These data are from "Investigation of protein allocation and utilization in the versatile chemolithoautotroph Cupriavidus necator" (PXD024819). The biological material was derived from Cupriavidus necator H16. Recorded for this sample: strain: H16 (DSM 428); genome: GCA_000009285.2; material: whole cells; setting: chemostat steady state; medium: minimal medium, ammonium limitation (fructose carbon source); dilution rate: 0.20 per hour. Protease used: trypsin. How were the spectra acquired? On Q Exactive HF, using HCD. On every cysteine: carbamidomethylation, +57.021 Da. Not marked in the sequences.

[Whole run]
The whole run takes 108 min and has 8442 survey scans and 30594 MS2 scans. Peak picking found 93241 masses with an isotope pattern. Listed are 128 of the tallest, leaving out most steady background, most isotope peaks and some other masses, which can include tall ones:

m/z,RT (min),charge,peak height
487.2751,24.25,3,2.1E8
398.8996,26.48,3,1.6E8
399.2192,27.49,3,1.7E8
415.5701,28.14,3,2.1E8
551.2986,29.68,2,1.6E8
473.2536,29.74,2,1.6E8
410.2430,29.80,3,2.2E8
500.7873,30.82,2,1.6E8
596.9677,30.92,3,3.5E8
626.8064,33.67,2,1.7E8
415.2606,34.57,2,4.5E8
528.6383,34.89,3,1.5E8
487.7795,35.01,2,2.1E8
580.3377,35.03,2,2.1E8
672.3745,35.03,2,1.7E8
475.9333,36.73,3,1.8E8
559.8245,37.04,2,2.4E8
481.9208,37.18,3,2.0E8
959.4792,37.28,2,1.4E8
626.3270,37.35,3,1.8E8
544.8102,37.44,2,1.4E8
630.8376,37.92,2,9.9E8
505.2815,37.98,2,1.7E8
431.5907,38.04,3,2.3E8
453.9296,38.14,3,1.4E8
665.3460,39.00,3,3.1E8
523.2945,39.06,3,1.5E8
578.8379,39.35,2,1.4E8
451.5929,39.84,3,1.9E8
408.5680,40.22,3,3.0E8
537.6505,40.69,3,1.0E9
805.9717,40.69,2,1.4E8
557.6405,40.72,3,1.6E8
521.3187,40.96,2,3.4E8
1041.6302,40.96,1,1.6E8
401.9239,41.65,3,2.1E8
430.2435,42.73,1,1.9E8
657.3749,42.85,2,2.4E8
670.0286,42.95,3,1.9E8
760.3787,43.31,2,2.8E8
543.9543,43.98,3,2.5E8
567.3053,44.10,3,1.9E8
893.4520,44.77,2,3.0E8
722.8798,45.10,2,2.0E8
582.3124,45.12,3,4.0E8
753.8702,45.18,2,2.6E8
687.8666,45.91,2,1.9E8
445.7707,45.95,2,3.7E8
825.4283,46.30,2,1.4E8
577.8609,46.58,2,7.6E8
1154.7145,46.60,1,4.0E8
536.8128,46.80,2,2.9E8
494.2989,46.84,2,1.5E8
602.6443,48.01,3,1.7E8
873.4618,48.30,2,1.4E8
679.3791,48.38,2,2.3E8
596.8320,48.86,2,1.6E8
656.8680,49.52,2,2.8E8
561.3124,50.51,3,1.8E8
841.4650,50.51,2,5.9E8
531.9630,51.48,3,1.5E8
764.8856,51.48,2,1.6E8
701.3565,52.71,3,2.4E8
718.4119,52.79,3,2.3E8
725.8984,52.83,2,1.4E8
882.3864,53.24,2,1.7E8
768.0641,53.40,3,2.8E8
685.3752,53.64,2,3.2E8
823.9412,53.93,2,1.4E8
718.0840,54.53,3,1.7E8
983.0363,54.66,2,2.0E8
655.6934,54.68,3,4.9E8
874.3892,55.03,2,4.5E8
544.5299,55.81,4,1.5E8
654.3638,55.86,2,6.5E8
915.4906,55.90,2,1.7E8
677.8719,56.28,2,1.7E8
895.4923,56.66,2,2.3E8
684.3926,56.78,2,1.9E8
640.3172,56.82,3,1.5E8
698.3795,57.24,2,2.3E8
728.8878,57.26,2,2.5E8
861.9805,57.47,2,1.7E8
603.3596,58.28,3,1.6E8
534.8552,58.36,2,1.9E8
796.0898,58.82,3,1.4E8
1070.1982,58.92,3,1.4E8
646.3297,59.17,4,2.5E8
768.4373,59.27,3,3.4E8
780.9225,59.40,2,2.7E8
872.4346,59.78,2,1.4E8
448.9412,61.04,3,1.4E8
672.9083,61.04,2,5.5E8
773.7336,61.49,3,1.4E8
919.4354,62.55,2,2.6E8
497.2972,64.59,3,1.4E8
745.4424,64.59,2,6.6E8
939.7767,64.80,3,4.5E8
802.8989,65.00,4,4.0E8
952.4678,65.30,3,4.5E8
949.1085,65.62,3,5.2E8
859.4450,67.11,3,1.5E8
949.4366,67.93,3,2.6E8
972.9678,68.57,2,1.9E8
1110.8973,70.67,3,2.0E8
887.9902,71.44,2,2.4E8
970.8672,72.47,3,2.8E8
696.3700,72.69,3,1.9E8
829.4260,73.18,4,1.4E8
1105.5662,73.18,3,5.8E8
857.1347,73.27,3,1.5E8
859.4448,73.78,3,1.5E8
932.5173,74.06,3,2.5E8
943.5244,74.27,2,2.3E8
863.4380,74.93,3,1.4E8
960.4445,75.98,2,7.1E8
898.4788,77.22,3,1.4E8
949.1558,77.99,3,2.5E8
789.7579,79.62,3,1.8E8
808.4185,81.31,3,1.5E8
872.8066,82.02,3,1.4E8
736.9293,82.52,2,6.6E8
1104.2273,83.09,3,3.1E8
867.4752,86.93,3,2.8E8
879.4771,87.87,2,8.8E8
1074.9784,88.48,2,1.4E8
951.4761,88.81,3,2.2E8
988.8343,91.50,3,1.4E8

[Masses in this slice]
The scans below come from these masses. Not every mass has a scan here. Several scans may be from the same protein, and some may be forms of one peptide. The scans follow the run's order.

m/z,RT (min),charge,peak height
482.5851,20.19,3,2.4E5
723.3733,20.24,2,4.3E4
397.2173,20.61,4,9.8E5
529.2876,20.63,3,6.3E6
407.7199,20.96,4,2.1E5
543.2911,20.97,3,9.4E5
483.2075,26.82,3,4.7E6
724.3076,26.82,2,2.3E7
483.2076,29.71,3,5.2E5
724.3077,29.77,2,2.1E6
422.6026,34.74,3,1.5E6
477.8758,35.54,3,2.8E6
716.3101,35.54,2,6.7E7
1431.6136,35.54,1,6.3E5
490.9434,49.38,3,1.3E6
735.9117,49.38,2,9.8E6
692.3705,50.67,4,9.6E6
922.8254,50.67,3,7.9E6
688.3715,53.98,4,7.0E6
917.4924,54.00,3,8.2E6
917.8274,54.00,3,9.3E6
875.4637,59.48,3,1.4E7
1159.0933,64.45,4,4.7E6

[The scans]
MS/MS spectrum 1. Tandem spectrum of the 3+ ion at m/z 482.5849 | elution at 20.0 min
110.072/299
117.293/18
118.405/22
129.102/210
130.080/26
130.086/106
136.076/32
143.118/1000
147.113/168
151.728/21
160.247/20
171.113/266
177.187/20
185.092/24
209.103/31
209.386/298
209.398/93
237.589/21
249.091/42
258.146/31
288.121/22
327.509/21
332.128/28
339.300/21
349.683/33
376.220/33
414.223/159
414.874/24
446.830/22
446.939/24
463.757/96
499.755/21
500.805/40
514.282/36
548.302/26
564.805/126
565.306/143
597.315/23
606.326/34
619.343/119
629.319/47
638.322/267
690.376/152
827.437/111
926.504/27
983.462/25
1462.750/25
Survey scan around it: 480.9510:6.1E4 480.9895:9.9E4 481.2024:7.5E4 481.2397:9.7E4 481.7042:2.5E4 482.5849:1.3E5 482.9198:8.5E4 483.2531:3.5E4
Top hit: GLM[Oxidation]TTVHAATATQK
Estimated probability: 0.99
Labelled peaks: 110.072 (immonium H) | 129.102 (y1-18) | 130.086 (y1-17) | 143.118 (a2) | 147.113 (y1) | 171.113 (b2) | 209.103 (internal HA) | 249.091 (internal M[Oxidation]T) | 258.146 (y2-17) | 376.220 (y3) | 414.223 (y8(2+)) | 463.757 (y9(2+)) | 514.282 (y10(2+)) | 548.302 (y5) | 564.805 (y11(2+)) | 565.306 (y11(2+) isotope) | 606.326 (y12-64(2+)) | 619.343 (y6) | 629.319 (y12-18(2+)) | 638.322 (y12(2+)) | 690.376 (y7) | 827.437 (y8) | 926.504 (y9)

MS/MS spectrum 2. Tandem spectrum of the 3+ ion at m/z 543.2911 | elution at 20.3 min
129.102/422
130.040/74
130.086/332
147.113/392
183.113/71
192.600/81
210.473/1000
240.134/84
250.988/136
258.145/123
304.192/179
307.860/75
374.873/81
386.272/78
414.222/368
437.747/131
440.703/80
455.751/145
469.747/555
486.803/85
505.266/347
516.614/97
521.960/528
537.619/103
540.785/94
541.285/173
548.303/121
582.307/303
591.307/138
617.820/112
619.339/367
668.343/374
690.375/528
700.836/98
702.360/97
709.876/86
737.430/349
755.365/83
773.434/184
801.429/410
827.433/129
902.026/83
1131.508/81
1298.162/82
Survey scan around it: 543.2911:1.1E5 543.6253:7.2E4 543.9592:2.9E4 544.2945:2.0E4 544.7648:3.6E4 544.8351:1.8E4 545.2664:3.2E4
Top hit: [Delta:H(2)C(2)]-RGLM[Oxidation]TTVHAATATQK
Estimated probability: 0.40
Alternative assignments: something unlisted, 0.60
Labelled peaks: 129.102 (y1-18) | 130.086 (y1-17) | 147.113 (y1) | 258.145 (y2-17) | 414.222 (y8(2+)) | 469.747 (b8(2+)) | 505.266 (b9(2+)) | 521.960 (prec-64(3+)) | 537.619 (prec-17(3+)) | 540.785 (b10(2+)) | 548.303 (y5) | 582.307 (b11-18(2+)) | 591.307 (b11(2+)) | 617.820 (b12-18(2+)) | 619.339 (y6) | 668.343 (b13-18(2+)) | 690.375 (y7) | 702.360 (b6) | 737.430 (b7-64) | 773.434 (a7) | 801.429 (b7) | 827.433 (y8)

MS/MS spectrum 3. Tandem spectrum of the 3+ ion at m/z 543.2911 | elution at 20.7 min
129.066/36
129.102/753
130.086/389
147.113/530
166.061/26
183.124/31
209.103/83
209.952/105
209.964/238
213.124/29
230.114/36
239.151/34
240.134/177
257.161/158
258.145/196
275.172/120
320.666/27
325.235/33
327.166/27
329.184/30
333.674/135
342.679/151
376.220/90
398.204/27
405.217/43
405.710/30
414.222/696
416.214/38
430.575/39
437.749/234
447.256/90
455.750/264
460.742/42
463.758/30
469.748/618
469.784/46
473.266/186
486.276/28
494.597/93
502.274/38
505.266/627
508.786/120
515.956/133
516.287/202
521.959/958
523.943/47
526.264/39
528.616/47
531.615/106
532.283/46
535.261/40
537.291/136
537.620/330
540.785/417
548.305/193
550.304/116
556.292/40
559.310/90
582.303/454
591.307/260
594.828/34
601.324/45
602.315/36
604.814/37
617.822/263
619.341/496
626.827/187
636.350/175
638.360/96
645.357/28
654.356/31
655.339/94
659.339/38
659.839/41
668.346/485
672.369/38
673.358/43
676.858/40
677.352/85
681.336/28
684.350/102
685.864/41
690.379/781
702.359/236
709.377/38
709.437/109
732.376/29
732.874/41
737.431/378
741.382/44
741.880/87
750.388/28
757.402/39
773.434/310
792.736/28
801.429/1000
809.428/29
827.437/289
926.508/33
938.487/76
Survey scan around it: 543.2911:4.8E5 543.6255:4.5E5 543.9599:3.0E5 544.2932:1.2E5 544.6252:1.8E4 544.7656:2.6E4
Against scan 1, the neutral mass is about 182.12 Da heavier. Recurring here: that scan's y3, y5, y6, y7, y8, y8(2+), y9 and y9(2+).
Top hit: [Delta:H(2)C(2)]-RGLM[Oxidation]TTVHAATATQK
Estimated probability: 0.55
Alternative assignments: something unlisted, 0.45
Labelled peaks: 129.102 (y1-18) | 130.086 (y1-17) | 147.113 (y1) | 183.124 (b1) | 209.103 (internal HA) | 230.114 (internal TQ) | 257.161 (y2-18) | 258.145 (y2-17) | 275.172 (y2) | 325.235 (a3) | 342.679 (b6-18(2+)) | 376.220 (y3) | 405.217 (y8-18(2+)) | 405.710 (y8-17(2+)) | 414.222 (y8(2+)) | 447.256 (y4) | 460.742 (b8-18(2+)) | 463.758 (y9(2+)) | 469.748 (b8(2+)) | 505.266 (b9(2+)) | 521.959 (prec-64(3+)) | 537.291 (prec-18(3+)) | 537.620 (prec-17(3+)) | 540.785 (b10(2+)) | 548.305 (y5) | 556.292 (y11-17(2+)) | 582.303 (b11-18(2+)) | 591.307 (b11(2+)) | 602.315 (y6-17) | 617.822 (b12-18(2+)) | 619.341 (y6) | 626.827 (b12(2+)) | 638.360 (b6-64) | 668.346 (b13-18(2+)) | 672.369 (y7-18) | 673.358 (y7-17) | 677.352 (b13(2+)) | 684.350 (b6-18) | 685.864 (y13-18(2+)) | 690.379 (y7) | 702.359 (b6) | 732.376 (b14-18(2+)) | 732.874 (b14-17(2+)) | 737.431 (b7-64) | 741.382 (b14(2+)) | 773.434 (a7) | 801.429 (b7) | 809.428 (y8-18) | 827.437 (y8) | 926.508 (y9) | 938.487 (b8)

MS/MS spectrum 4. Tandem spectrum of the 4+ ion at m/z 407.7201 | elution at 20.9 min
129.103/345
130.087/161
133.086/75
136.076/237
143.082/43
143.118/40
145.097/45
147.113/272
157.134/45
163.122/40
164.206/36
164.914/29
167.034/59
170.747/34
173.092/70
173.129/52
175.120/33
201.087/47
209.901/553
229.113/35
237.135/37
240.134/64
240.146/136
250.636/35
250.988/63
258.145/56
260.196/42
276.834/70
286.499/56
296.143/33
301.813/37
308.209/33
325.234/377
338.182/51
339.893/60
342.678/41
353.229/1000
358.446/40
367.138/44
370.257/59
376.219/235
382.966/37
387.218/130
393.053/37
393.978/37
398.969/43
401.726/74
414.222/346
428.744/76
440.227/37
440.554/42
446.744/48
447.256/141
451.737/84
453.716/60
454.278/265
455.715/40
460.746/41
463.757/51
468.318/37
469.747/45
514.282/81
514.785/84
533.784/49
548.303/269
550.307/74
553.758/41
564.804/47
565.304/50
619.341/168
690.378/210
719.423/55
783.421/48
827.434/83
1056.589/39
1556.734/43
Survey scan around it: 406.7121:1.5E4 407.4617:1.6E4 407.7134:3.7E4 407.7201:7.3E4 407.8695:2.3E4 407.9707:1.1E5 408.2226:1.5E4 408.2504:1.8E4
Relative to scan 1, the neutral mass is about 182.12 Da heavier. Shared peaks include that scan's y5, y6, y7, y8, y8(2+), y9(2+), y10(2+) and y11(2+). Moved by the same mass: scan 1's b2 to 353.229 (b3 here).
Top hit: [Delta:H(2)C(2)]-RGLM[Oxidation]TTVHAATATQK
Estimated probability: 0.85
Alternative assignments: something unlisted, 0.15
Labelled peaks: 129.103 (y1-18) | 130.087 (y1-17) | 143.082 (internal AA) | 145.097 (internal AT-28) | 147.113 (y1) | 173.092 (internal AT) | 237.135 (internal VH) | 240.146 (b2) | 250.636 (b4(2+)) | 258.145 (y2-17) | 325.234 (a3) | 338.182 (internal TVH) | 342.678 (b6-18(2+)) | 353.229 (b3) | 376.219 (y3) | 414.222 (y8(2+)) | 447.256 (y4) | 460.746 (b8-18(2+)) | 463.757 (y9(2+)) | 469.747 (b8(2+)) | 514.282 (y10(2+)) | 514.785 (y10(2+) isotope) | 548.303 (y5) | 564.804 (y11(2+)) | 565.304 (y11(2+) isotope) | 619.341 (y6) | 690.378 (y7) | 783.421 (b7-18) | 827.434 (y8)

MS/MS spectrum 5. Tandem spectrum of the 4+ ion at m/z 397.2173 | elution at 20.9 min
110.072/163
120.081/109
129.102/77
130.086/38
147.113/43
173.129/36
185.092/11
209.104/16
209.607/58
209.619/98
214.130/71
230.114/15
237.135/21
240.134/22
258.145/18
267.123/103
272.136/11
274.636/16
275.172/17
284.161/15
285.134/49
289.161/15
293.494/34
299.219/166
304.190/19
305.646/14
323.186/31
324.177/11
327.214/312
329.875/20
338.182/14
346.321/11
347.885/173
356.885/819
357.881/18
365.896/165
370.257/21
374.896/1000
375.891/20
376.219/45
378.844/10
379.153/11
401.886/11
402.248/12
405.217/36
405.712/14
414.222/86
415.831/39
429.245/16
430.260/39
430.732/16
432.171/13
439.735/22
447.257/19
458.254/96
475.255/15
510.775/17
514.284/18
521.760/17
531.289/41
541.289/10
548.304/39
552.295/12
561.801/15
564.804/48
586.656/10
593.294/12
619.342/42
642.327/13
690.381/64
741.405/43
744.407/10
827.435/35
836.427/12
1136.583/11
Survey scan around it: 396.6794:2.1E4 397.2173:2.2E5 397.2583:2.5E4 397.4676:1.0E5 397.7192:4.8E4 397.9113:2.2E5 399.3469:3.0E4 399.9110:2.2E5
Compared with scan 4, the neutral mass is about 42.01 Da lighter. Recurring here: that scan's y4, y5, y6, y7, y8, y8(2+), y10(2+) and y11(2+).
Top hit: RGLMTTVHAATATQK
Estimated probability: 0.99
Labelled peaks: 110.072 (immonium H) | 129.102 (y1-18) | 130.086 (y1-17) | 147.113 (y1) | 214.130 (b2) | 258.145 (y2-17) | 275.172 (y2) | 299.219 (a3) | 327.214 (b3) | 338.182 (internal TVH) | 376.219 (y3) | 405.217 (y8-18(2+)) | 405.712 (y8-17(2+)) | 414.222 (y8(2+)) | 429.245 (y4-18) | 430.260 (a4) | 439.735 (b8-18(2+)) | 447.257 (y4) | 458.254 (b4) | 475.255 (b9-18(2+)) | 510.775 (b10-18(2+)) | 514.284 (y10(2+)) | 541.289 (b5-18) | 548.304 (y5) | 564.804 (y11(2+)) | 619.342 (y6) | 690.381 (y7) | 741.405 (b7-18) | 827.435 (y8)

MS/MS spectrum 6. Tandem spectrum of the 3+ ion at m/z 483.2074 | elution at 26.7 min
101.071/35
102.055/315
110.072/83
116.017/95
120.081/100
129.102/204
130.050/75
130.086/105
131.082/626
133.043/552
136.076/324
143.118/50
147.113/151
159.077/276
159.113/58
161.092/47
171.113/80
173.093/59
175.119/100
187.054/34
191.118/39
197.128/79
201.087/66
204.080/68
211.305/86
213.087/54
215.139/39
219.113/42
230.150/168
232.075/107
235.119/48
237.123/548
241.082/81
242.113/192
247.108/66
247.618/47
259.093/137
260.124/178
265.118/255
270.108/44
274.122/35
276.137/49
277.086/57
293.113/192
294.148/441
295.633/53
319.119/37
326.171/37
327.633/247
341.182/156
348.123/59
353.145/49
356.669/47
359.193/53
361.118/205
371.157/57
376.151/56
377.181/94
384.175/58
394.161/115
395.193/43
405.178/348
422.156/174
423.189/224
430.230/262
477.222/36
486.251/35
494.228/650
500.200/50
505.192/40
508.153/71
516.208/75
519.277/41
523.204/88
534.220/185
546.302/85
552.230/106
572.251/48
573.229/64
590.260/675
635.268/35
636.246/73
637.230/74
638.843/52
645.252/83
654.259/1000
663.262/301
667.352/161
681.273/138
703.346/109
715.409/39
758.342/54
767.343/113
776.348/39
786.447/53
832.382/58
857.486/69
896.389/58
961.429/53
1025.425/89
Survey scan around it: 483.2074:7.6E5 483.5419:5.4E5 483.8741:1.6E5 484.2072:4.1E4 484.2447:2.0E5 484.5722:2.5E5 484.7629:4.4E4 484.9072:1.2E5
Top hit: SATYEEICAEM[Oxidation]K
Estimated probability: 0.99
Labelled peaks: 102.055 (immonium E) | 129.102 (y1-18) | 130.086 (y1-17) | 131.082 (a2) | 133.043 (immonium C(cam)) | 136.076 (immonium Y) | 147.113 (y1) | 159.077 (b2) | 173.093 (internal AT) | 201.087 (internal AE) | 204.080 (internal CA-28) | 230.150 (y2-64) | 232.075 (internal CA) | 237.123 (internal TY-28) | 241.082 (internal EE-18) | 242.113 (b3-18) | 247.108 (internal TY-18) | 247.618 (y4(2+)) | 259.093 (internal EE) | 260.124 (b3) | 265.118 (internal TY) | 274.122 (internal IC) | 276.137 (y2-18) | 277.086 (internal EM[Oxidation]) | 293.113 (internal YE) | 294.148 (y2) | 295.633 (y5-64(2+)) | 319.119 (y5-17(2+)) | 327.633 (y5(2+)) | 348.123 (internal AEM[Oxidation]) | 359.193 (y3-64) | 361.118 (internal CAE) | 376.151 (internal TYE-18) | 384.175 (y6(2+)) | 394.161 (internal TYE) | 395.193 (a4) | 405.178 (b4-18) | 422.156 (internal YEE) | 423.189 (b4) | 430.230 (y4-64) | 494.228 (y4) | 508.153 (internal CAEM[Oxidation]) | 523.204 (internal TYEE) | 534.220 (b5-18) | 552.230 (b5) | 590.260 (y5-64) | 636.246 (y5-18) | 637.230 (y5-17) | 654.259 (y5) | 663.262 (b6-18) | 681.273 (b6) | 703.346 (y6-64) | 767.343 (y6) | 776.348 (b7-18) | 832.382 (y7-64) | 896.389 (y7) | 961.429 (y8-64) | 1025.425 (b9)

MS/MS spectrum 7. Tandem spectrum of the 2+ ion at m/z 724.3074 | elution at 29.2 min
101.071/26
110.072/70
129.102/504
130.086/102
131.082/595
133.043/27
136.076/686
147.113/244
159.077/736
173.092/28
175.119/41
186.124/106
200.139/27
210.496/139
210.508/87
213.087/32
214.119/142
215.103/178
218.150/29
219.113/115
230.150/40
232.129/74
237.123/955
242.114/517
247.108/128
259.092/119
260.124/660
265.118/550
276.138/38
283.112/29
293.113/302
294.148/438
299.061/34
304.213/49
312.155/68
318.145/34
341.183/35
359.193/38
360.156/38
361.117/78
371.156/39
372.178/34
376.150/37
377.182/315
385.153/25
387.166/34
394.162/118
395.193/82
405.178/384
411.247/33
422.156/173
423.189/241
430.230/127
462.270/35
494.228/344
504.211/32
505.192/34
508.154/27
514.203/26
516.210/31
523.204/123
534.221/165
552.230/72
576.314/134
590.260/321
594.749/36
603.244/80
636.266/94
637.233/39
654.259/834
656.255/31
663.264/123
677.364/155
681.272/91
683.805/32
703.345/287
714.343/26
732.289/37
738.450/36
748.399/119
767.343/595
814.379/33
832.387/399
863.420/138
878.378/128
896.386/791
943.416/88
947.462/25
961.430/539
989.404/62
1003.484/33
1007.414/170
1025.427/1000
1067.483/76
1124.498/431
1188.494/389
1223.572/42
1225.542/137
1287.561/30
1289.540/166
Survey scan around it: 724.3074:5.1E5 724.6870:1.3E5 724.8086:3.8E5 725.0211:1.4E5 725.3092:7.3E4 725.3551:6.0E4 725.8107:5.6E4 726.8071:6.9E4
The same neutral mass as scan 6, at another charge, but 2 min later. Shared peaks include scan 6's b6, b9, y1, y2, y4, y5, y6 and y7.
Top hit: SATYEEICAEM[Oxidation]K
Estimated probability: 0.99
Labelled peaks: 129.102 (y1-18) | 130.086 (y1-17) | 131.082 (a2) | 133.043 (immonium C(cam)) | 136.076 (immonium Y) | 147.113 (y1) | 159.077 (b2) | 173.092 (internal AT) | 230.150 (y2-64) | 232.129 (a3) | 237.123 (internal TY-28) | 242.114 (b3-18) | 247.108 (internal TY-18) | 259.092 (internal EE) | 260.124 (b3) | 265.118 (internal TY) | 276.138 (y2-18) | 293.113 (internal YE) | 294.148 (y2) | 359.193 (y3-64) | 361.117 (internal CAE) | 372.178 (internal EEI) | 376.150 (internal TYE-18) | 394.162 (internal TYE) | 395.193 (a4) | 405.178 (b4-18) | 422.156 (internal YEE) | 423.189 (b4) | 430.230 (y4-64) | 494.228 (y4) | 504.211 (y8-18(2+)) | 508.154 (internal CAEM[Oxidation]) | 523.204 (internal TYEE) | 534.221 (b5-18) | 552.230 (b5) | 590.260 (y5-64) | 594.749 (y9(2+)) | 636.266 (y10-18(2+)) | 637.233 (y5-17) | 654.259 (y5) | 663.264 (b6-18) | 681.272 (b6) | 703.345 (y6-64) | 767.343 (y6) | 832.387 (y7-64) | 878.378 (y7-18) | 896.386 (y7) | 961.430 (y8-64) | 1007.414 (b9-18) | 1025.427 (b9) | 1124.498 (y9-64) | 1188.494 (y9) | 1225.542 (y10-64) | 1289.540 (y10)

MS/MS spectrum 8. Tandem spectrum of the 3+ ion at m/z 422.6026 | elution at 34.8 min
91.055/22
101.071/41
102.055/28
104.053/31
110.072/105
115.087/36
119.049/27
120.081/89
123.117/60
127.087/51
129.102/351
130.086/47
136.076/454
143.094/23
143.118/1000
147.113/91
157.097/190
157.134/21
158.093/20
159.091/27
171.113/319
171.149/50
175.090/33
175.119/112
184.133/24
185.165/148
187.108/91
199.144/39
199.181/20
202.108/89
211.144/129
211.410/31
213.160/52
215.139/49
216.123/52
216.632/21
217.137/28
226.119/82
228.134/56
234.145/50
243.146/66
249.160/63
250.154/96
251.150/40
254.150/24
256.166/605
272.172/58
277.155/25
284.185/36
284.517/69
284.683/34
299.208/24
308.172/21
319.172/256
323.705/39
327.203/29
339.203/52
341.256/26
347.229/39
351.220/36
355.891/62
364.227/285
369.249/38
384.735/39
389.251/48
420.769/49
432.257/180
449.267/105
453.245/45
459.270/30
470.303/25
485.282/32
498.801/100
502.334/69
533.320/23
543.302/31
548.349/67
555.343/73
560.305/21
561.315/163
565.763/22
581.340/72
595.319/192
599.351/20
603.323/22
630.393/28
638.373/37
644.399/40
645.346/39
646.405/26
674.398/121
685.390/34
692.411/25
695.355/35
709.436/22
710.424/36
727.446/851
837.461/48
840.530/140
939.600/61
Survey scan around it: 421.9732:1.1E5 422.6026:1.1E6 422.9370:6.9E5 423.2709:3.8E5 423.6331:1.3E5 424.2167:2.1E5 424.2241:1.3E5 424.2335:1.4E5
Top hit: AVGVVIPQLNKK
Estimated probability: 0.99
Labelled peaks: 101.071 (immonium Q) | 129.102 (y1-18) | 130.086 (y1-17) | 143.118 (a2) | 147.113 (y1) | 171.113 (b2) | 228.134 (b3) | 256.166 (internal VGV) | 299.208 (a4) | 327.203 (b4) | 339.203 (internal IPQ) | 364.227 (y6(2+)) | 369.249 (internal GVVI) | 389.251 (y3) | 420.769 (y7(2+)) | 453.245 (internal PQLN) | 470.303 (y8(2+)) | 502.334 (y4) | 548.349 (y10(2+)) | 581.340 (internal PQLNK) | 630.393 (y5) | 710.424 (y6-17) | 727.446 (y6) | 840.530 (y7) | 939.600 (y8)
Probable second peptide in the scan: LHGPVGIYIGSR, charge 3, m/z 423.57; its peaks: 175.119 (y1) | 251.150 (b2) | 308.172 (b3) | 319.172 (y3) | 432.257 (y4) | 561.315 (b6) | 595.319 (y5) | 674.398 (b7) | 837.461 (b8)

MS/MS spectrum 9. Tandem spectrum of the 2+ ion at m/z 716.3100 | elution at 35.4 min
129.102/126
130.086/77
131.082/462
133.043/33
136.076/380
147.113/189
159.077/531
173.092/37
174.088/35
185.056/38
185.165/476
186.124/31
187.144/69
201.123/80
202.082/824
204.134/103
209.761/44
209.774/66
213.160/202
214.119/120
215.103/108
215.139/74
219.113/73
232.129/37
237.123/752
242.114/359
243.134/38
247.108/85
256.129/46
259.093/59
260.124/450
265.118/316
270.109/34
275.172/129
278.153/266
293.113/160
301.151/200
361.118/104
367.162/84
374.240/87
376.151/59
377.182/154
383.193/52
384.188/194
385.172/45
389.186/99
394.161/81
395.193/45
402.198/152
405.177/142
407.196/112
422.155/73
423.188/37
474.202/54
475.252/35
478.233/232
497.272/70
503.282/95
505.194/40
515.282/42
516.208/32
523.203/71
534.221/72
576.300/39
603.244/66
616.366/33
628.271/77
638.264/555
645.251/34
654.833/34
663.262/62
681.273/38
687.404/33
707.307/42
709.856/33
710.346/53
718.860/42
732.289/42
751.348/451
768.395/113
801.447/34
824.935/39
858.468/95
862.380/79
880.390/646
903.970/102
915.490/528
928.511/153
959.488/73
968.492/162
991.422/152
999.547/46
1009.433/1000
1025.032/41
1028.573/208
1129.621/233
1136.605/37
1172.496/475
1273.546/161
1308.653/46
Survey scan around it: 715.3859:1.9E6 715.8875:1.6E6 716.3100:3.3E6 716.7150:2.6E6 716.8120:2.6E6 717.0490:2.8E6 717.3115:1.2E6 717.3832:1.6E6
Against scan 7, the neutral mass is about 15.99 Da lighter. Shared peaks include that scan's b2, b3, b4, b6 and y1. Shifted by that mass: that scan's y2 to 278.153, y4 to 478.233, y5 to 638.264, y6 to 751.348, y7 to 880.390.
Top hit: SATYEEICAEMK
Estimated probability: 0.99
Labelled peaks: 129.102 (y1-18) | 130.086 (y1-17) | 131.082 (a2) | 133.043 (immonium C(cam)) | 136.076 (immonium Y) | 147.113 (y1) | 159.077 (b2) | 173.092 (internal AT) | 215.139 (internal EI-28) | 232.129 (a3) | 237.123 (internal TY-28) | 242.114 (b3-18) | 243.134 (internal EI) | 247.108 (internal TY-18) | 259.093 (internal EE) | 260.124 (b3) | 265.118 (internal TY) | 278.153 (y2) | 293.113 (internal YE) | 361.118 (internal CAE) | 376.151 (internal TYE-18) | 389.186 (y3-18) | 394.161 (internal TYE) | 395.193 (a4) | 405.177 (b4-18) | 407.196 (y3) | 422.155 (internal YEE) | 423.188 (b4) | 474.202 (internal EICA) | 478.233 (y4) | 523.203 (internal TYEE) | 534.221 (b5-18) | 628.271 (y10-18(2+)) | 638.264 (y5) | 663.262 (b6-18) | 681.273 (b6) | 707.307 (prec-18(2+)) | 751.348 (y6) | 862.380 (y7-18) | 880.390 (y7) | 991.422 (y8-18) | 1009.433 (y8) | 1172.496 (y9) | 1273.546 (y10)
Probable second peptide in the scan: VLEGTIVQGDHAPAALTAQEK, charge 3, m/z 716.71; its peaks: 213.160 (b2) | 475.252 (y4) | 576.300 (y5) | 928.511 (y9) | 999.547 (y10) | 1136.605 (y11) | 1308.653 (y13)

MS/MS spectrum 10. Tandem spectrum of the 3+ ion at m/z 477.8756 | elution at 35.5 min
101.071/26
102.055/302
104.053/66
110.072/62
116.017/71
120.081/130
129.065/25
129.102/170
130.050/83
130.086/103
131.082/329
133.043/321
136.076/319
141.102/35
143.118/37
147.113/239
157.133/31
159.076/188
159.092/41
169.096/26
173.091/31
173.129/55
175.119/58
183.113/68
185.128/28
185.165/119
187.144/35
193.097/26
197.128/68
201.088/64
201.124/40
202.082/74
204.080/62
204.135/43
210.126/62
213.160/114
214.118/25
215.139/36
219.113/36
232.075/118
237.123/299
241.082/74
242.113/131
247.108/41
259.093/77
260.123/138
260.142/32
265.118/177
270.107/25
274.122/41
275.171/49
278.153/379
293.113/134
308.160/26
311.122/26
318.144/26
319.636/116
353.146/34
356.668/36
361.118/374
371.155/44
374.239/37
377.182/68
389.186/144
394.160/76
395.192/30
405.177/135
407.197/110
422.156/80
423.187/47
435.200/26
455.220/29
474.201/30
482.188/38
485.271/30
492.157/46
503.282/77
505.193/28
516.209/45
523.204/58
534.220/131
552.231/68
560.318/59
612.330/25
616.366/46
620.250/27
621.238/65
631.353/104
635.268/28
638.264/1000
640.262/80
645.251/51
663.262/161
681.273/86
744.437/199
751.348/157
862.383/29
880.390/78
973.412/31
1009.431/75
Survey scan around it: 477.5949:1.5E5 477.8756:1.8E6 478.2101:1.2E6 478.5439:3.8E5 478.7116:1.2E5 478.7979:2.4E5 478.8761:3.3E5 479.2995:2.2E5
Same neutral mass as scan 9, in a different charge state and at about the same time. The peaks in common include that scan's b6, y1, y2, y3, y5, y6, y7 and y8.
Top hit: SATYEEICAEMK
Estimated probability: 0.99
Labelled peaks: 102.055 (immonium E) | 104.053 (immonium M) | 129.102 (y1-18) | 130.086 (y1-17) | 131.082 (a2) | 133.043 (immonium C(cam)) | 136.076 (immonium Y) | 147.113 (y1) | 159.076 (b2) | 173.091 (internal AT) | 201.088 (internal AE) | 204.080 (internal CA-28) | 232.075 (internal CA) | 237.123 (internal TY-28) | 241.082 (internal EE-18) | 242.113 (b3-18) | 247.108 (internal TY-18) | 259.093 (internal EE) | 260.123 (b3) | 260.142 (y2-18) | 265.118 (internal TY) | 274.122 (internal IC) | 278.153 (y2) | 293.113 (internal YE) | 311.122 (y5-17(2+)) | 319.636 (y5(2+)) | 361.118 (internal CAE) | 389.186 (y3-18) | 394.160 (internal TYE) | 395.192 (a4) | 405.177 (b4-18) | 407.197 (y3) | 422.156 (internal YEE) | 423.187 (b4) | 474.201 (internal EICA) | 492.157 (internal CAEM) | 523.204 (internal TYEE) | 534.220 (b5-18) | 552.231 (b5) | 620.250 (y5-18) | 621.238 (y5-17) | 638.264 (y5) | 663.262 (b6-18) | 681.273 (b6) | 751.348 (y6) | 862.383 (y7-18) | 880.390 (y7) | 1009.431 (y8)

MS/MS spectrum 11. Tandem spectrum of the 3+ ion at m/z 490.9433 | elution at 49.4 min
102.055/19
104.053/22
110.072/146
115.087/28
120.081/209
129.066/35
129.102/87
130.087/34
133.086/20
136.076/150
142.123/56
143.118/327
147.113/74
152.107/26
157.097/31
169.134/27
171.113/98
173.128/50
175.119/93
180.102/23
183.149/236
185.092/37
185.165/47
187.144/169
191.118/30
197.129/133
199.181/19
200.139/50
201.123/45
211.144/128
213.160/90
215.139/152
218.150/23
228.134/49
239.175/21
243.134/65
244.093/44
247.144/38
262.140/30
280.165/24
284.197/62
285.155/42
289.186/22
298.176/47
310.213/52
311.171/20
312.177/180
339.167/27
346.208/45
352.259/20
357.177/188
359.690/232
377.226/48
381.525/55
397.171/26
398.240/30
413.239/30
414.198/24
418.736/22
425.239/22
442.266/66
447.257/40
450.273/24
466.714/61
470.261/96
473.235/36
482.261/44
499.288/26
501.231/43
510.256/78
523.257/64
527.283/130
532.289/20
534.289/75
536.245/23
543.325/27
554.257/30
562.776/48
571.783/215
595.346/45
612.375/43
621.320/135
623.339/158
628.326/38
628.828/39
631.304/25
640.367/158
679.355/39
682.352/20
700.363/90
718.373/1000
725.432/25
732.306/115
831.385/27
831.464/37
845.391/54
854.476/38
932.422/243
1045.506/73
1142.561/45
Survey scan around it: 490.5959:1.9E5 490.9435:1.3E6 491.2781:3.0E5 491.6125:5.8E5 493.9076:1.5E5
Top hit: GILENIIPSSTGAAK
Estimated probability: 0.99
Labelled peaks: 102.055 (immonium E) | 129.102 (y1-18) | 130.087 (y1-17) | 143.118 (a2) | 147.113 (y1) | 171.113 (b2) | 200.139 (y2-18) | 201.123 (y2-17) | 218.150 (y2) | 280.165 (internal IPS-18) | 284.197 (b3) | 289.186 (y3) | 298.176 (internal IPS) | 339.167 (internal LEN-18) | 346.208 (y4) | 357.177 (internal LEN) | 359.690 (y8(2+)) | 413.239 (b4) | 447.257 (y5) | 470.261 (internal ILEN) | 499.288 (a5) | 501.231 (internal PSSTGA) | 510.256 (b5-17) | 527.283 (b5) | 534.289 (y6) | 612.375 (a6) | 621.320 (y7) | 623.339 (b6-17) | 640.367 (b6) | 700.363 (y8-18) | 718.373 (y8) | 831.464 (y9)

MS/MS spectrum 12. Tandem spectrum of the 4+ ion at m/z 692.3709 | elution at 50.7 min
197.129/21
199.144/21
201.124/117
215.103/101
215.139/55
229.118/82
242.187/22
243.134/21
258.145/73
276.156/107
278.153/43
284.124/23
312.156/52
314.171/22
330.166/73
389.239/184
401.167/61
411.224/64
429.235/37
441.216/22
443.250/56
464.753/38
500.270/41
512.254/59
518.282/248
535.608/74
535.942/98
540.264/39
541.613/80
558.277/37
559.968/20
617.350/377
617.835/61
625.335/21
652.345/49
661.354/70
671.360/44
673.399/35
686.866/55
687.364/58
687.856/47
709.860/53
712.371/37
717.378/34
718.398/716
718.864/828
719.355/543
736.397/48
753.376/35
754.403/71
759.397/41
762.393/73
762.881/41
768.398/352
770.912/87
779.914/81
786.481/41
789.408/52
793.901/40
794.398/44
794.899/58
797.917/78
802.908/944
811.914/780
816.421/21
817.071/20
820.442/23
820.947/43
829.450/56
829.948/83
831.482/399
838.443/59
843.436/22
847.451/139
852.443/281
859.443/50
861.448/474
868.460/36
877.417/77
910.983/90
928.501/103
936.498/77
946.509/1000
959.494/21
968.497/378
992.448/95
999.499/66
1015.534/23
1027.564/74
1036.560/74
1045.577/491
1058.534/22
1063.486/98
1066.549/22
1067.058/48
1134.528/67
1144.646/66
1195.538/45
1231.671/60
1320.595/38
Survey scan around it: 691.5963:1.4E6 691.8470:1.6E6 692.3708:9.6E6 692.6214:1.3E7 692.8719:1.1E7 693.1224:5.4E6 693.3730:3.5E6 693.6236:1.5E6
Top hit: KLTGM[Oxidation]SFRVPTSDVSVVDLTVELEK
Estimated probability: 0.99
Labelled peaks: 197.129 (internal VP) | 199.144 (internal VV) | 201.124 (internal TV) | 215.103 (internal DV) | 215.139 (internal LT) | 229.118 (internal DL) | 242.187 (b2) | 243.134 (internal EL) | 258.145 (y2-18) | 276.156 (y2) | 312.156 (internal DLT-18) | 314.171 (internal VVD) | 330.166 (internal DLT) | 389.239 (y3) | 401.167 (internal PTSD) | 429.235 (internal VDLT) | 443.250 (internal LTVE) | 464.753 (y8-18(2+)) | 500.270 (y4-18) | 518.282 (y4) | 541.613 (b15(3+)) | 617.350 (y5) | 617.835 (b11(2+)) | 652.345 (b12-18(2+)) | 661.354 (b12(2+)) | 709.860 (b13-18(2+)) | 717.378 (b20(3+)) | 718.398 (y6) | 718.864 (b13(2+)) | 759.397 (b14-18(2+)) | 768.398 (b14(2+)) | 802.908 (b15-18(2+)) | 811.914 (b15(2+)) | 831.482 (y7) | 852.443 (b16-18(2+)) | 861.448 (b16(2+)) | 910.983 (b17(2+)) | 928.501 (y8-18) | 946.509 (y8) | 959.494 (b18-18(2+)) | 968.497 (b18(2+)) | 1027.564 (y9-18) | 1036.560 (b9) | 1045.577 (y9) | 1066.549 (b20-18(2+)) | 1067.058 (b20-18(2+) isotope) | 1144.646 (y10) | 1231.671 (y11)

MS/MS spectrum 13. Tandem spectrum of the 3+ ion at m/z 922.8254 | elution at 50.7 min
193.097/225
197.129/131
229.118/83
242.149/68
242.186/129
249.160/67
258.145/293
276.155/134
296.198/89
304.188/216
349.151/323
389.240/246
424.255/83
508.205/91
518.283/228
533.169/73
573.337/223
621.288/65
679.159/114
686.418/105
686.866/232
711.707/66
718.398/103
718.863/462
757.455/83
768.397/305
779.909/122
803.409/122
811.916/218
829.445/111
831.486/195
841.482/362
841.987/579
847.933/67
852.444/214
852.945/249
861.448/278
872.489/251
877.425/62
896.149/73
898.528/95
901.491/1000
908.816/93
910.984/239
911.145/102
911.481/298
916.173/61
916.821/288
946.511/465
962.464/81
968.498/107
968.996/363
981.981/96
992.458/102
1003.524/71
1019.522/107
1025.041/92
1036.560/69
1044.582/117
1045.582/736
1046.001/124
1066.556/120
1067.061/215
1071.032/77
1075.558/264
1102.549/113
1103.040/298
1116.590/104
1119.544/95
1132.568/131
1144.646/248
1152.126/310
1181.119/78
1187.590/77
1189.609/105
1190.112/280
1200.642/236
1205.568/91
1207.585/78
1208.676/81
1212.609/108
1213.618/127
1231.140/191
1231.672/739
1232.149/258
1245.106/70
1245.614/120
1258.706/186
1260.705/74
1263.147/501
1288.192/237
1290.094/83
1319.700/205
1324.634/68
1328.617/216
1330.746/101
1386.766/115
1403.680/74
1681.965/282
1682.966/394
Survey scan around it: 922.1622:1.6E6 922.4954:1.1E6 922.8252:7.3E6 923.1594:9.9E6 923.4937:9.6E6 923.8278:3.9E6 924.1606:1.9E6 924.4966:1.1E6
Same neutral mass as scan 12, at another charge and at about the same time. The peaks in common include that scan's y3, y4, y6, y7, y8, y9, y10 and y11.
Top hit: KLTGM[Oxidation]SFRVPTSDVSVVDLTVELEK
Estimated probability: 0.99
Labelled peaks: 197.129 (internal VP) | 229.118 (internal DL) | 242.186 (b2) | 258.145 (y2-18) | 276.155 (y2) | 389.240 (y3) | 518.283 (y4) | 718.398 (y6) | 718.863 (b13(2+)) | 768.397 (b14(2+)) | 803.409 (b15-17(2+)) | 811.916 (b15(2+)) | 831.486 (y7) | 852.444 (b16-18(2+)) | 852.945 (b16-17(2+)) | 861.448 (b16(2+)) | 901.491 (prec-64(3+)) | 910.984 (b17(2+)) | 911.481 (b17(2+) isotope) | 916.821 (prec-18(3+)) | 946.511 (y8) | 968.498 (b18(2+)) | 1019.522 (b9-17) | 1025.041 (b19(2+)) | 1036.560 (b9) | 1045.582 (y9) | 1066.556 (b20-18(2+)) | 1067.061 (b20-18(2+) isotope) | 1075.558 (b20(2+)) | 1116.590 (b10-17) | 1144.646 (y10) | 1189.609 (b22(2+)) | 1190.112 (b22(2+) isotope) | 1212.609 (y22(2+)) | 1231.140 (y23-64(2+)) | 1231.672 (y11) | 1263.147 (y23(2+)) | 1319.700 (y24(2+)) | 1330.746 (y12)
Probable second peptide in the scan: SVAEDYLGGHGEITEGMM[Oxidation]NAIEVGIR, charge 3, m/z 922.10; its peaks: 573.337 (y5) | 686.418 (y6) | 757.455 (y7) | 1328.617 (b13)

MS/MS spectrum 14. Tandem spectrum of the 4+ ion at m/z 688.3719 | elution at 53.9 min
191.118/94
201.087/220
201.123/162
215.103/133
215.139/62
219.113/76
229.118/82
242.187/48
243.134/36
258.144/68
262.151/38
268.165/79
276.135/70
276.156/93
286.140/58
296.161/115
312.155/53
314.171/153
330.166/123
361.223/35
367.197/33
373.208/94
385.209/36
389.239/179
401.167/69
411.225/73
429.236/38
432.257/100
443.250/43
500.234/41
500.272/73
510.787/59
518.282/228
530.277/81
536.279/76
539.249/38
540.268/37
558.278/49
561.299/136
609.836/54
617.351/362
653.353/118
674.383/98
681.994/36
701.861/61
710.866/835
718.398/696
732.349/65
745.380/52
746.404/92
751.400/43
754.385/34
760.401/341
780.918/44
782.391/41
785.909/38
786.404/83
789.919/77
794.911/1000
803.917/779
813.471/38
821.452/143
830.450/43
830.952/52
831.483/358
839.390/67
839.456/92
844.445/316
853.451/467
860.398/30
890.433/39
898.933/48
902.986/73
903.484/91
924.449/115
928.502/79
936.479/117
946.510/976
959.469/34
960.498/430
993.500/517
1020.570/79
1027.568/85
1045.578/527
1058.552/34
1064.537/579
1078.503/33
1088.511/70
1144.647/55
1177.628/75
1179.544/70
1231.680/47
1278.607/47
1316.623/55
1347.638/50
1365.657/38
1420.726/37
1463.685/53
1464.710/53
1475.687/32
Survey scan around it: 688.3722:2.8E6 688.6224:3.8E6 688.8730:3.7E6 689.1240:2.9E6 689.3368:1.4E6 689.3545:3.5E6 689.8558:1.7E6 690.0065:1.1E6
Against scan 13, the neutral mass is about 16.00 Da lighter. Shared peaks include that scan's y3, y4, y6, y7, y8, y9, y10 and y11. Shifted by that mass, divided by the ion's charge: scan 13's b9 to 1020.570, b13(2+) to 710.866, b14(2+) to 760.401, b15(2+) to 803.917, b16(2+) to 853.451.
Top hit: KLTGMSFRVPTSDVSVVDLTVELEK
Estimated probability: 0.99
Labelled peaks: 201.123 (internal TV) | 215.103 (internal DV) | 215.139 (internal LT) | 229.118 (internal DL) | 242.187 (b2) | 243.134 (internal EL) | 258.144 (y2-18) | 276.156 (y2) | 286.140 (internal PTS) | 312.155 (internal DLT-18) | 314.171 (internal VVD) | 330.166 (internal DLT) | 373.208 (b10(3+)) | 385.209 (internal VPTS) | 389.239 (y3) | 401.167 (internal PTSD) | 429.236 (internal VDLT) | 443.250 (internal LTVE) | 500.234 (internal PTSDV) | 500.272 (y4-18) | 510.787 (b9(2+)) | 518.282 (y4) | 536.279 (b15(3+)) | 609.836 (b11(2+)) | 617.351 (y5) | 653.353 (b12(2+)) | 701.861 (b13-18(2+)) | 710.866 (b13(2+)) | 718.398 (y6) | 751.400 (b14-18(2+)) | 760.401 (b14(2+)) | 794.911 (b15-18(2+)) | 803.917 (b15(2+)) | 813.471 (y7-18) | 831.483 (y7) | 844.445 (b16-18(2+)) | 853.451 (b16(2+)) | 902.986 (b17(2+)) | 903.484 (b8-18) | 928.502 (y8-18) | 946.510 (y8) | 960.498 (b18(2+)) | 1020.570 (b9) | 1027.568 (y9-18) | 1045.578 (y9) | 1058.552 (b20-18(2+)) | 1144.647 (y10) | 1231.680 (y11) | 1420.726 (b13)
Probable second peptide in the scan: FAGIDVFDIEVDEKDPEK, charge 3, m/z 689.34; its peaks: 219.113 (b2) | 276.135 (b3) | 860.398 (y7) | 959.469 (y8) | 1088.511 (y9) | 1316.623 (y11) | 1463.685 (y12)

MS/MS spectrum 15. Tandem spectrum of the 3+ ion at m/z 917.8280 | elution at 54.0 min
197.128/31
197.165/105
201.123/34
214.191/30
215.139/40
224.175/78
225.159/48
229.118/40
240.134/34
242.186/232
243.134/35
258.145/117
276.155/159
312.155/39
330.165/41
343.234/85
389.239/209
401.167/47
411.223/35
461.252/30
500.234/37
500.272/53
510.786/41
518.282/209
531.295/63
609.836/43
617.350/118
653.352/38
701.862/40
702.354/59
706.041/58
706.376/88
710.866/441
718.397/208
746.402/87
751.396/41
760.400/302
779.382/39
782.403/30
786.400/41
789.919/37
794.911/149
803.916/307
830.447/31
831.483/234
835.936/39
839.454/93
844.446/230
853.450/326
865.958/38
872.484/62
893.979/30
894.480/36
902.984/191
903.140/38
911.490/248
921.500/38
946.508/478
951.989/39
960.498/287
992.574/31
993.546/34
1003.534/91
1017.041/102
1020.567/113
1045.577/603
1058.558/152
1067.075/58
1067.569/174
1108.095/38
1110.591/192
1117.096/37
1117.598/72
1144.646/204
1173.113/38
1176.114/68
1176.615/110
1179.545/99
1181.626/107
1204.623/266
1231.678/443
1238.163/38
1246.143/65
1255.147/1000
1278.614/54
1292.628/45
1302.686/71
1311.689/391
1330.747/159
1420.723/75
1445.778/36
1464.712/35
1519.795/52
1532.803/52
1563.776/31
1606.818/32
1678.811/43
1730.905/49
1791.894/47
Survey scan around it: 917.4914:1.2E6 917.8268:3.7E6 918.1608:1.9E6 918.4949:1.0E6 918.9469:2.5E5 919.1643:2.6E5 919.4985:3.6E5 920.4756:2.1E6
Top hit: KLTGMSFRVPTSDVSVVDLTVELEK selected as M+1
Estimated probability: 0.99
Labelled peaks: 197.128 (internal VP) | 201.123 (internal TV) | 214.191 (a2) | 215.139 (internal LT) | 224.175 (b2-18) | 225.159 (b2-17) | 229.118 (internal DL) | 242.186 (b2) | 243.134 (internal EL) | 258.145 (y2-18) | 276.155 (y2) | 312.155 (internal DLT-18) | 330.165 (internal DLT) | 343.234 (b3) | 389.239 (y3) | 401.167 (internal PTSD) | 461.252 (b8(2+)) | 500.234 (internal PTSDV) | 500.272 (y4-18) | 510.786 (b9(2+)) | 518.282 (y4) | 531.295 (b5) | 609.836 (b11(2+)) | 617.350 (y5) | 653.352 (b12(2+)) | 701.862 (b13-18(2+)) | 702.354 (b13-17(2+)) | 710.866 (b13(2+)) | 718.397 (y6) | 751.396 (b14-18(2+)) | 760.400 (b14(2+)) | 794.911 (b15-18(2+)) | 803.916 (b15(2+)) | 831.483 (y7) | 844.446 (b16-18(2+)) | 853.450 (b16(2+)) | 865.958 (y16(2+)) | 893.979 (b17-18(2+)) | 894.480 (b17-18(2+) isotope) | 902.984 (b17(2+)) | 911.490 (prec-18(3+)) | 921.500 (b8) | 946.508 (y8) | 951.989 (b18-17(2+)) | 960.498 (b18(2+)) | 992.574 (a9) | 993.546 (y18(2+)) | 1003.534 (b9-17) | 1017.041 (b19(2+)) | 1020.567 (b9) | 1045.577 (y9) | 1058.558 (b20-18(2+)) | 1067.075 (y19(2+)) | 1067.569 (b20(2+)) | 1108.095 (b21-18(2+)) | 1110.591 (y20(2+)) | 1117.096 (b21(2+)) | 1117.598 (b21(2+) isotope) | 1144.646 (y10) | 1173.113 (b22-17(2+)) | 1176.114 (y21(2+)) | 1176.615 (y21(2+) isotope) | 1181.626 (b22(2+)) | 1204.623 (y22(2+)) | 1231.678 (y11) | 1238.163 (b23(2+)) | 1246.143 (y23-18(2+)) | 1255.147 (y23(2+)) | 1302.686 (b24(2+)) | 1311.689 (y24(2+)) | 1330.747 (y12) | 1420.723 (b13) | 1445.778 (y13) | 1519.795 (b14) | 1532.803 (y14) | 1606.818 (b15) | 1730.905 (y16)

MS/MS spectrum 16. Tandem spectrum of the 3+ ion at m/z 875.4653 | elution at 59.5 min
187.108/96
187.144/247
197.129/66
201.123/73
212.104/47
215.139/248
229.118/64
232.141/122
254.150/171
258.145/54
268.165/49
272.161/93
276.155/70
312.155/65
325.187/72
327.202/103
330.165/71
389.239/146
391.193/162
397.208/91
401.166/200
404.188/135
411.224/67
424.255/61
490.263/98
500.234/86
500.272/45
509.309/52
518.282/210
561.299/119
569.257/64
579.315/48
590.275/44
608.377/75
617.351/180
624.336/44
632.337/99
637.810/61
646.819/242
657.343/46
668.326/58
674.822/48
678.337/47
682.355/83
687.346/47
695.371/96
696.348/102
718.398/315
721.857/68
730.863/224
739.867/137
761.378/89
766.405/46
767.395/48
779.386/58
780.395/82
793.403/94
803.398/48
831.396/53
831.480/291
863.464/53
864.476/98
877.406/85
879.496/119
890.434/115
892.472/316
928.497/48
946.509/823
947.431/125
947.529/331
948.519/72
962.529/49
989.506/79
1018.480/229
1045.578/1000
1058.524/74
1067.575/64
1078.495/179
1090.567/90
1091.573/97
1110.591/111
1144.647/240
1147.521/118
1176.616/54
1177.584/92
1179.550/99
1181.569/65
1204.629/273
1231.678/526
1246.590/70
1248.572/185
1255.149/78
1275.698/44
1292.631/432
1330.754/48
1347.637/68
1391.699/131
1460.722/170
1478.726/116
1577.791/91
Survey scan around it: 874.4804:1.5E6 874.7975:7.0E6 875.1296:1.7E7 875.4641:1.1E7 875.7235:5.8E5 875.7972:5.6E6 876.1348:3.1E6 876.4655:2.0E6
Top hit: LTGMSFRVPTSDVSVVDLTVELEK selected as M+2
Estimated probability: 0.99
Labelled peaks: 187.108 (internal VS) | 187.144 (a2) | 197.129 (b2-18) | 201.123 (internal TV) | 215.139 (b2) | 229.118 (internal DL) | 254.150 (b3-18) | 258.145 (y2-18) | 272.161 (b3) | 276.155 (y2) | 312.155 (internal DLT-18) | 330.165 (internal DLT) | 389.239 (y3) | 397.208 (b7(2+)) | 401.166 (internal PTSD) | 500.234 (internal PTSDV) | 500.272 (y4-18) | 518.282 (y4) | 617.351 (y5) | 637.810 (b12-18(2+)) | 646.819 (b12(2+)) | 687.346 (b13-18(2+)) | 696.348 (b13(2+)) | 718.398 (y6) | 730.863 (b14-18(2+)) | 739.867 (b14(2+)) | 780.395 (b15-18(2+)) | 793.403 (b7) | 831.480 (y7) | 864.476 (a8) | 892.472 (b8) | 928.497 (y8-18) | 946.509 (y8) | 1045.578 (y9) | 1090.567 (b10) | 1091.573 (b10 isotope) | 1110.591 (y20(2+)) | 1144.647 (y10) | 1204.629 (y22(2+)) | 1231.678 (y11) | 1255.149 (y23(2+)) | 1292.631 (b12) | 1330.754 (y12) | 1391.699 (b13) | 1460.722 (b14-18) | 1478.726 (b14) | 1577.791 (b15)

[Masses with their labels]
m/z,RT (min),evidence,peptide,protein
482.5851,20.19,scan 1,GLM[Oxidation]TTVHAATATQK,gapA
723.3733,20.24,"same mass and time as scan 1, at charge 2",GLM[Oxidation]TTVHAATATQK,gapA
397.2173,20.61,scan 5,RGLMTTVHAATATQK,gapA
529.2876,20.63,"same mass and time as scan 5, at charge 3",RGLMTTVHAATATQK,gapA
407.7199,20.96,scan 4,[Delta:H(2)C(2)]-RGLM[Oxidation]TTVHAATATQK,gapA
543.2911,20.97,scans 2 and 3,[Delta:H(2)C(2)]-RGLM[Oxidation]TTVHAATATQK (uncertain),"gapA, if the peptide is right"
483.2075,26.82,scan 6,SATYEEICAEM[Oxidation]K,gapA
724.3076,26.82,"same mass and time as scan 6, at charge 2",SATYEEICAEM[Oxidation]K,gapA
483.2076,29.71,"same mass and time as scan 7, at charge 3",SATYEEICAEM[Oxidation]K,gapA
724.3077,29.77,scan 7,SATYEEICAEM[Oxidation]K,gapA
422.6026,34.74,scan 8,AVGVVIPQLNKK,gapA
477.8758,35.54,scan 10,SATYEEICAEMK,gapA
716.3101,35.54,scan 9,SATYEEICAEMK,gapA
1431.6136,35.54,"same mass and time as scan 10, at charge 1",SATYEEICAEMK,gapA
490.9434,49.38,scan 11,GILENIIPSSTGAAK,gapA
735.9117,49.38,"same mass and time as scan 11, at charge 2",GILENIIPSSTGAAK,gapA
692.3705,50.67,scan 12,KLTGM[Oxidation]SFRVPTSDVSVVDLTVELEK,gapA
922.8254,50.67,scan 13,KLTGM[Oxidation]SFRVPTSDVSVVDLTVELEK,gapA
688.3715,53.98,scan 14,KLTGMSFRVPTSDVSVVDLTVELEK,gapA
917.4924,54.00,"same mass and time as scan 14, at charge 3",KLTGMSFRVPTSDVSVVDLTVELEK,gapA
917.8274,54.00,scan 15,KLTGMSFRVPTSDVSVVDLTVELEK selected as M+1,gapA
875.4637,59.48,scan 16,LTGMSFRVPTSDVSVVDLTVELEK selected as M+2,gapA
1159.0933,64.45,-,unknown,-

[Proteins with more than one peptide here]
- Scans 1, 4, 5, 6, 7, 8, 9, 10, 11, 12, 13, 14, 15 and 16: 7 peptides of Glyceraldehyde-3-phosphate dehydrogenase (gapA, Q0K700). These scans cover residues 171-185 and 200-262 of its 332 residues. Scans 2 and 3 may belong here too.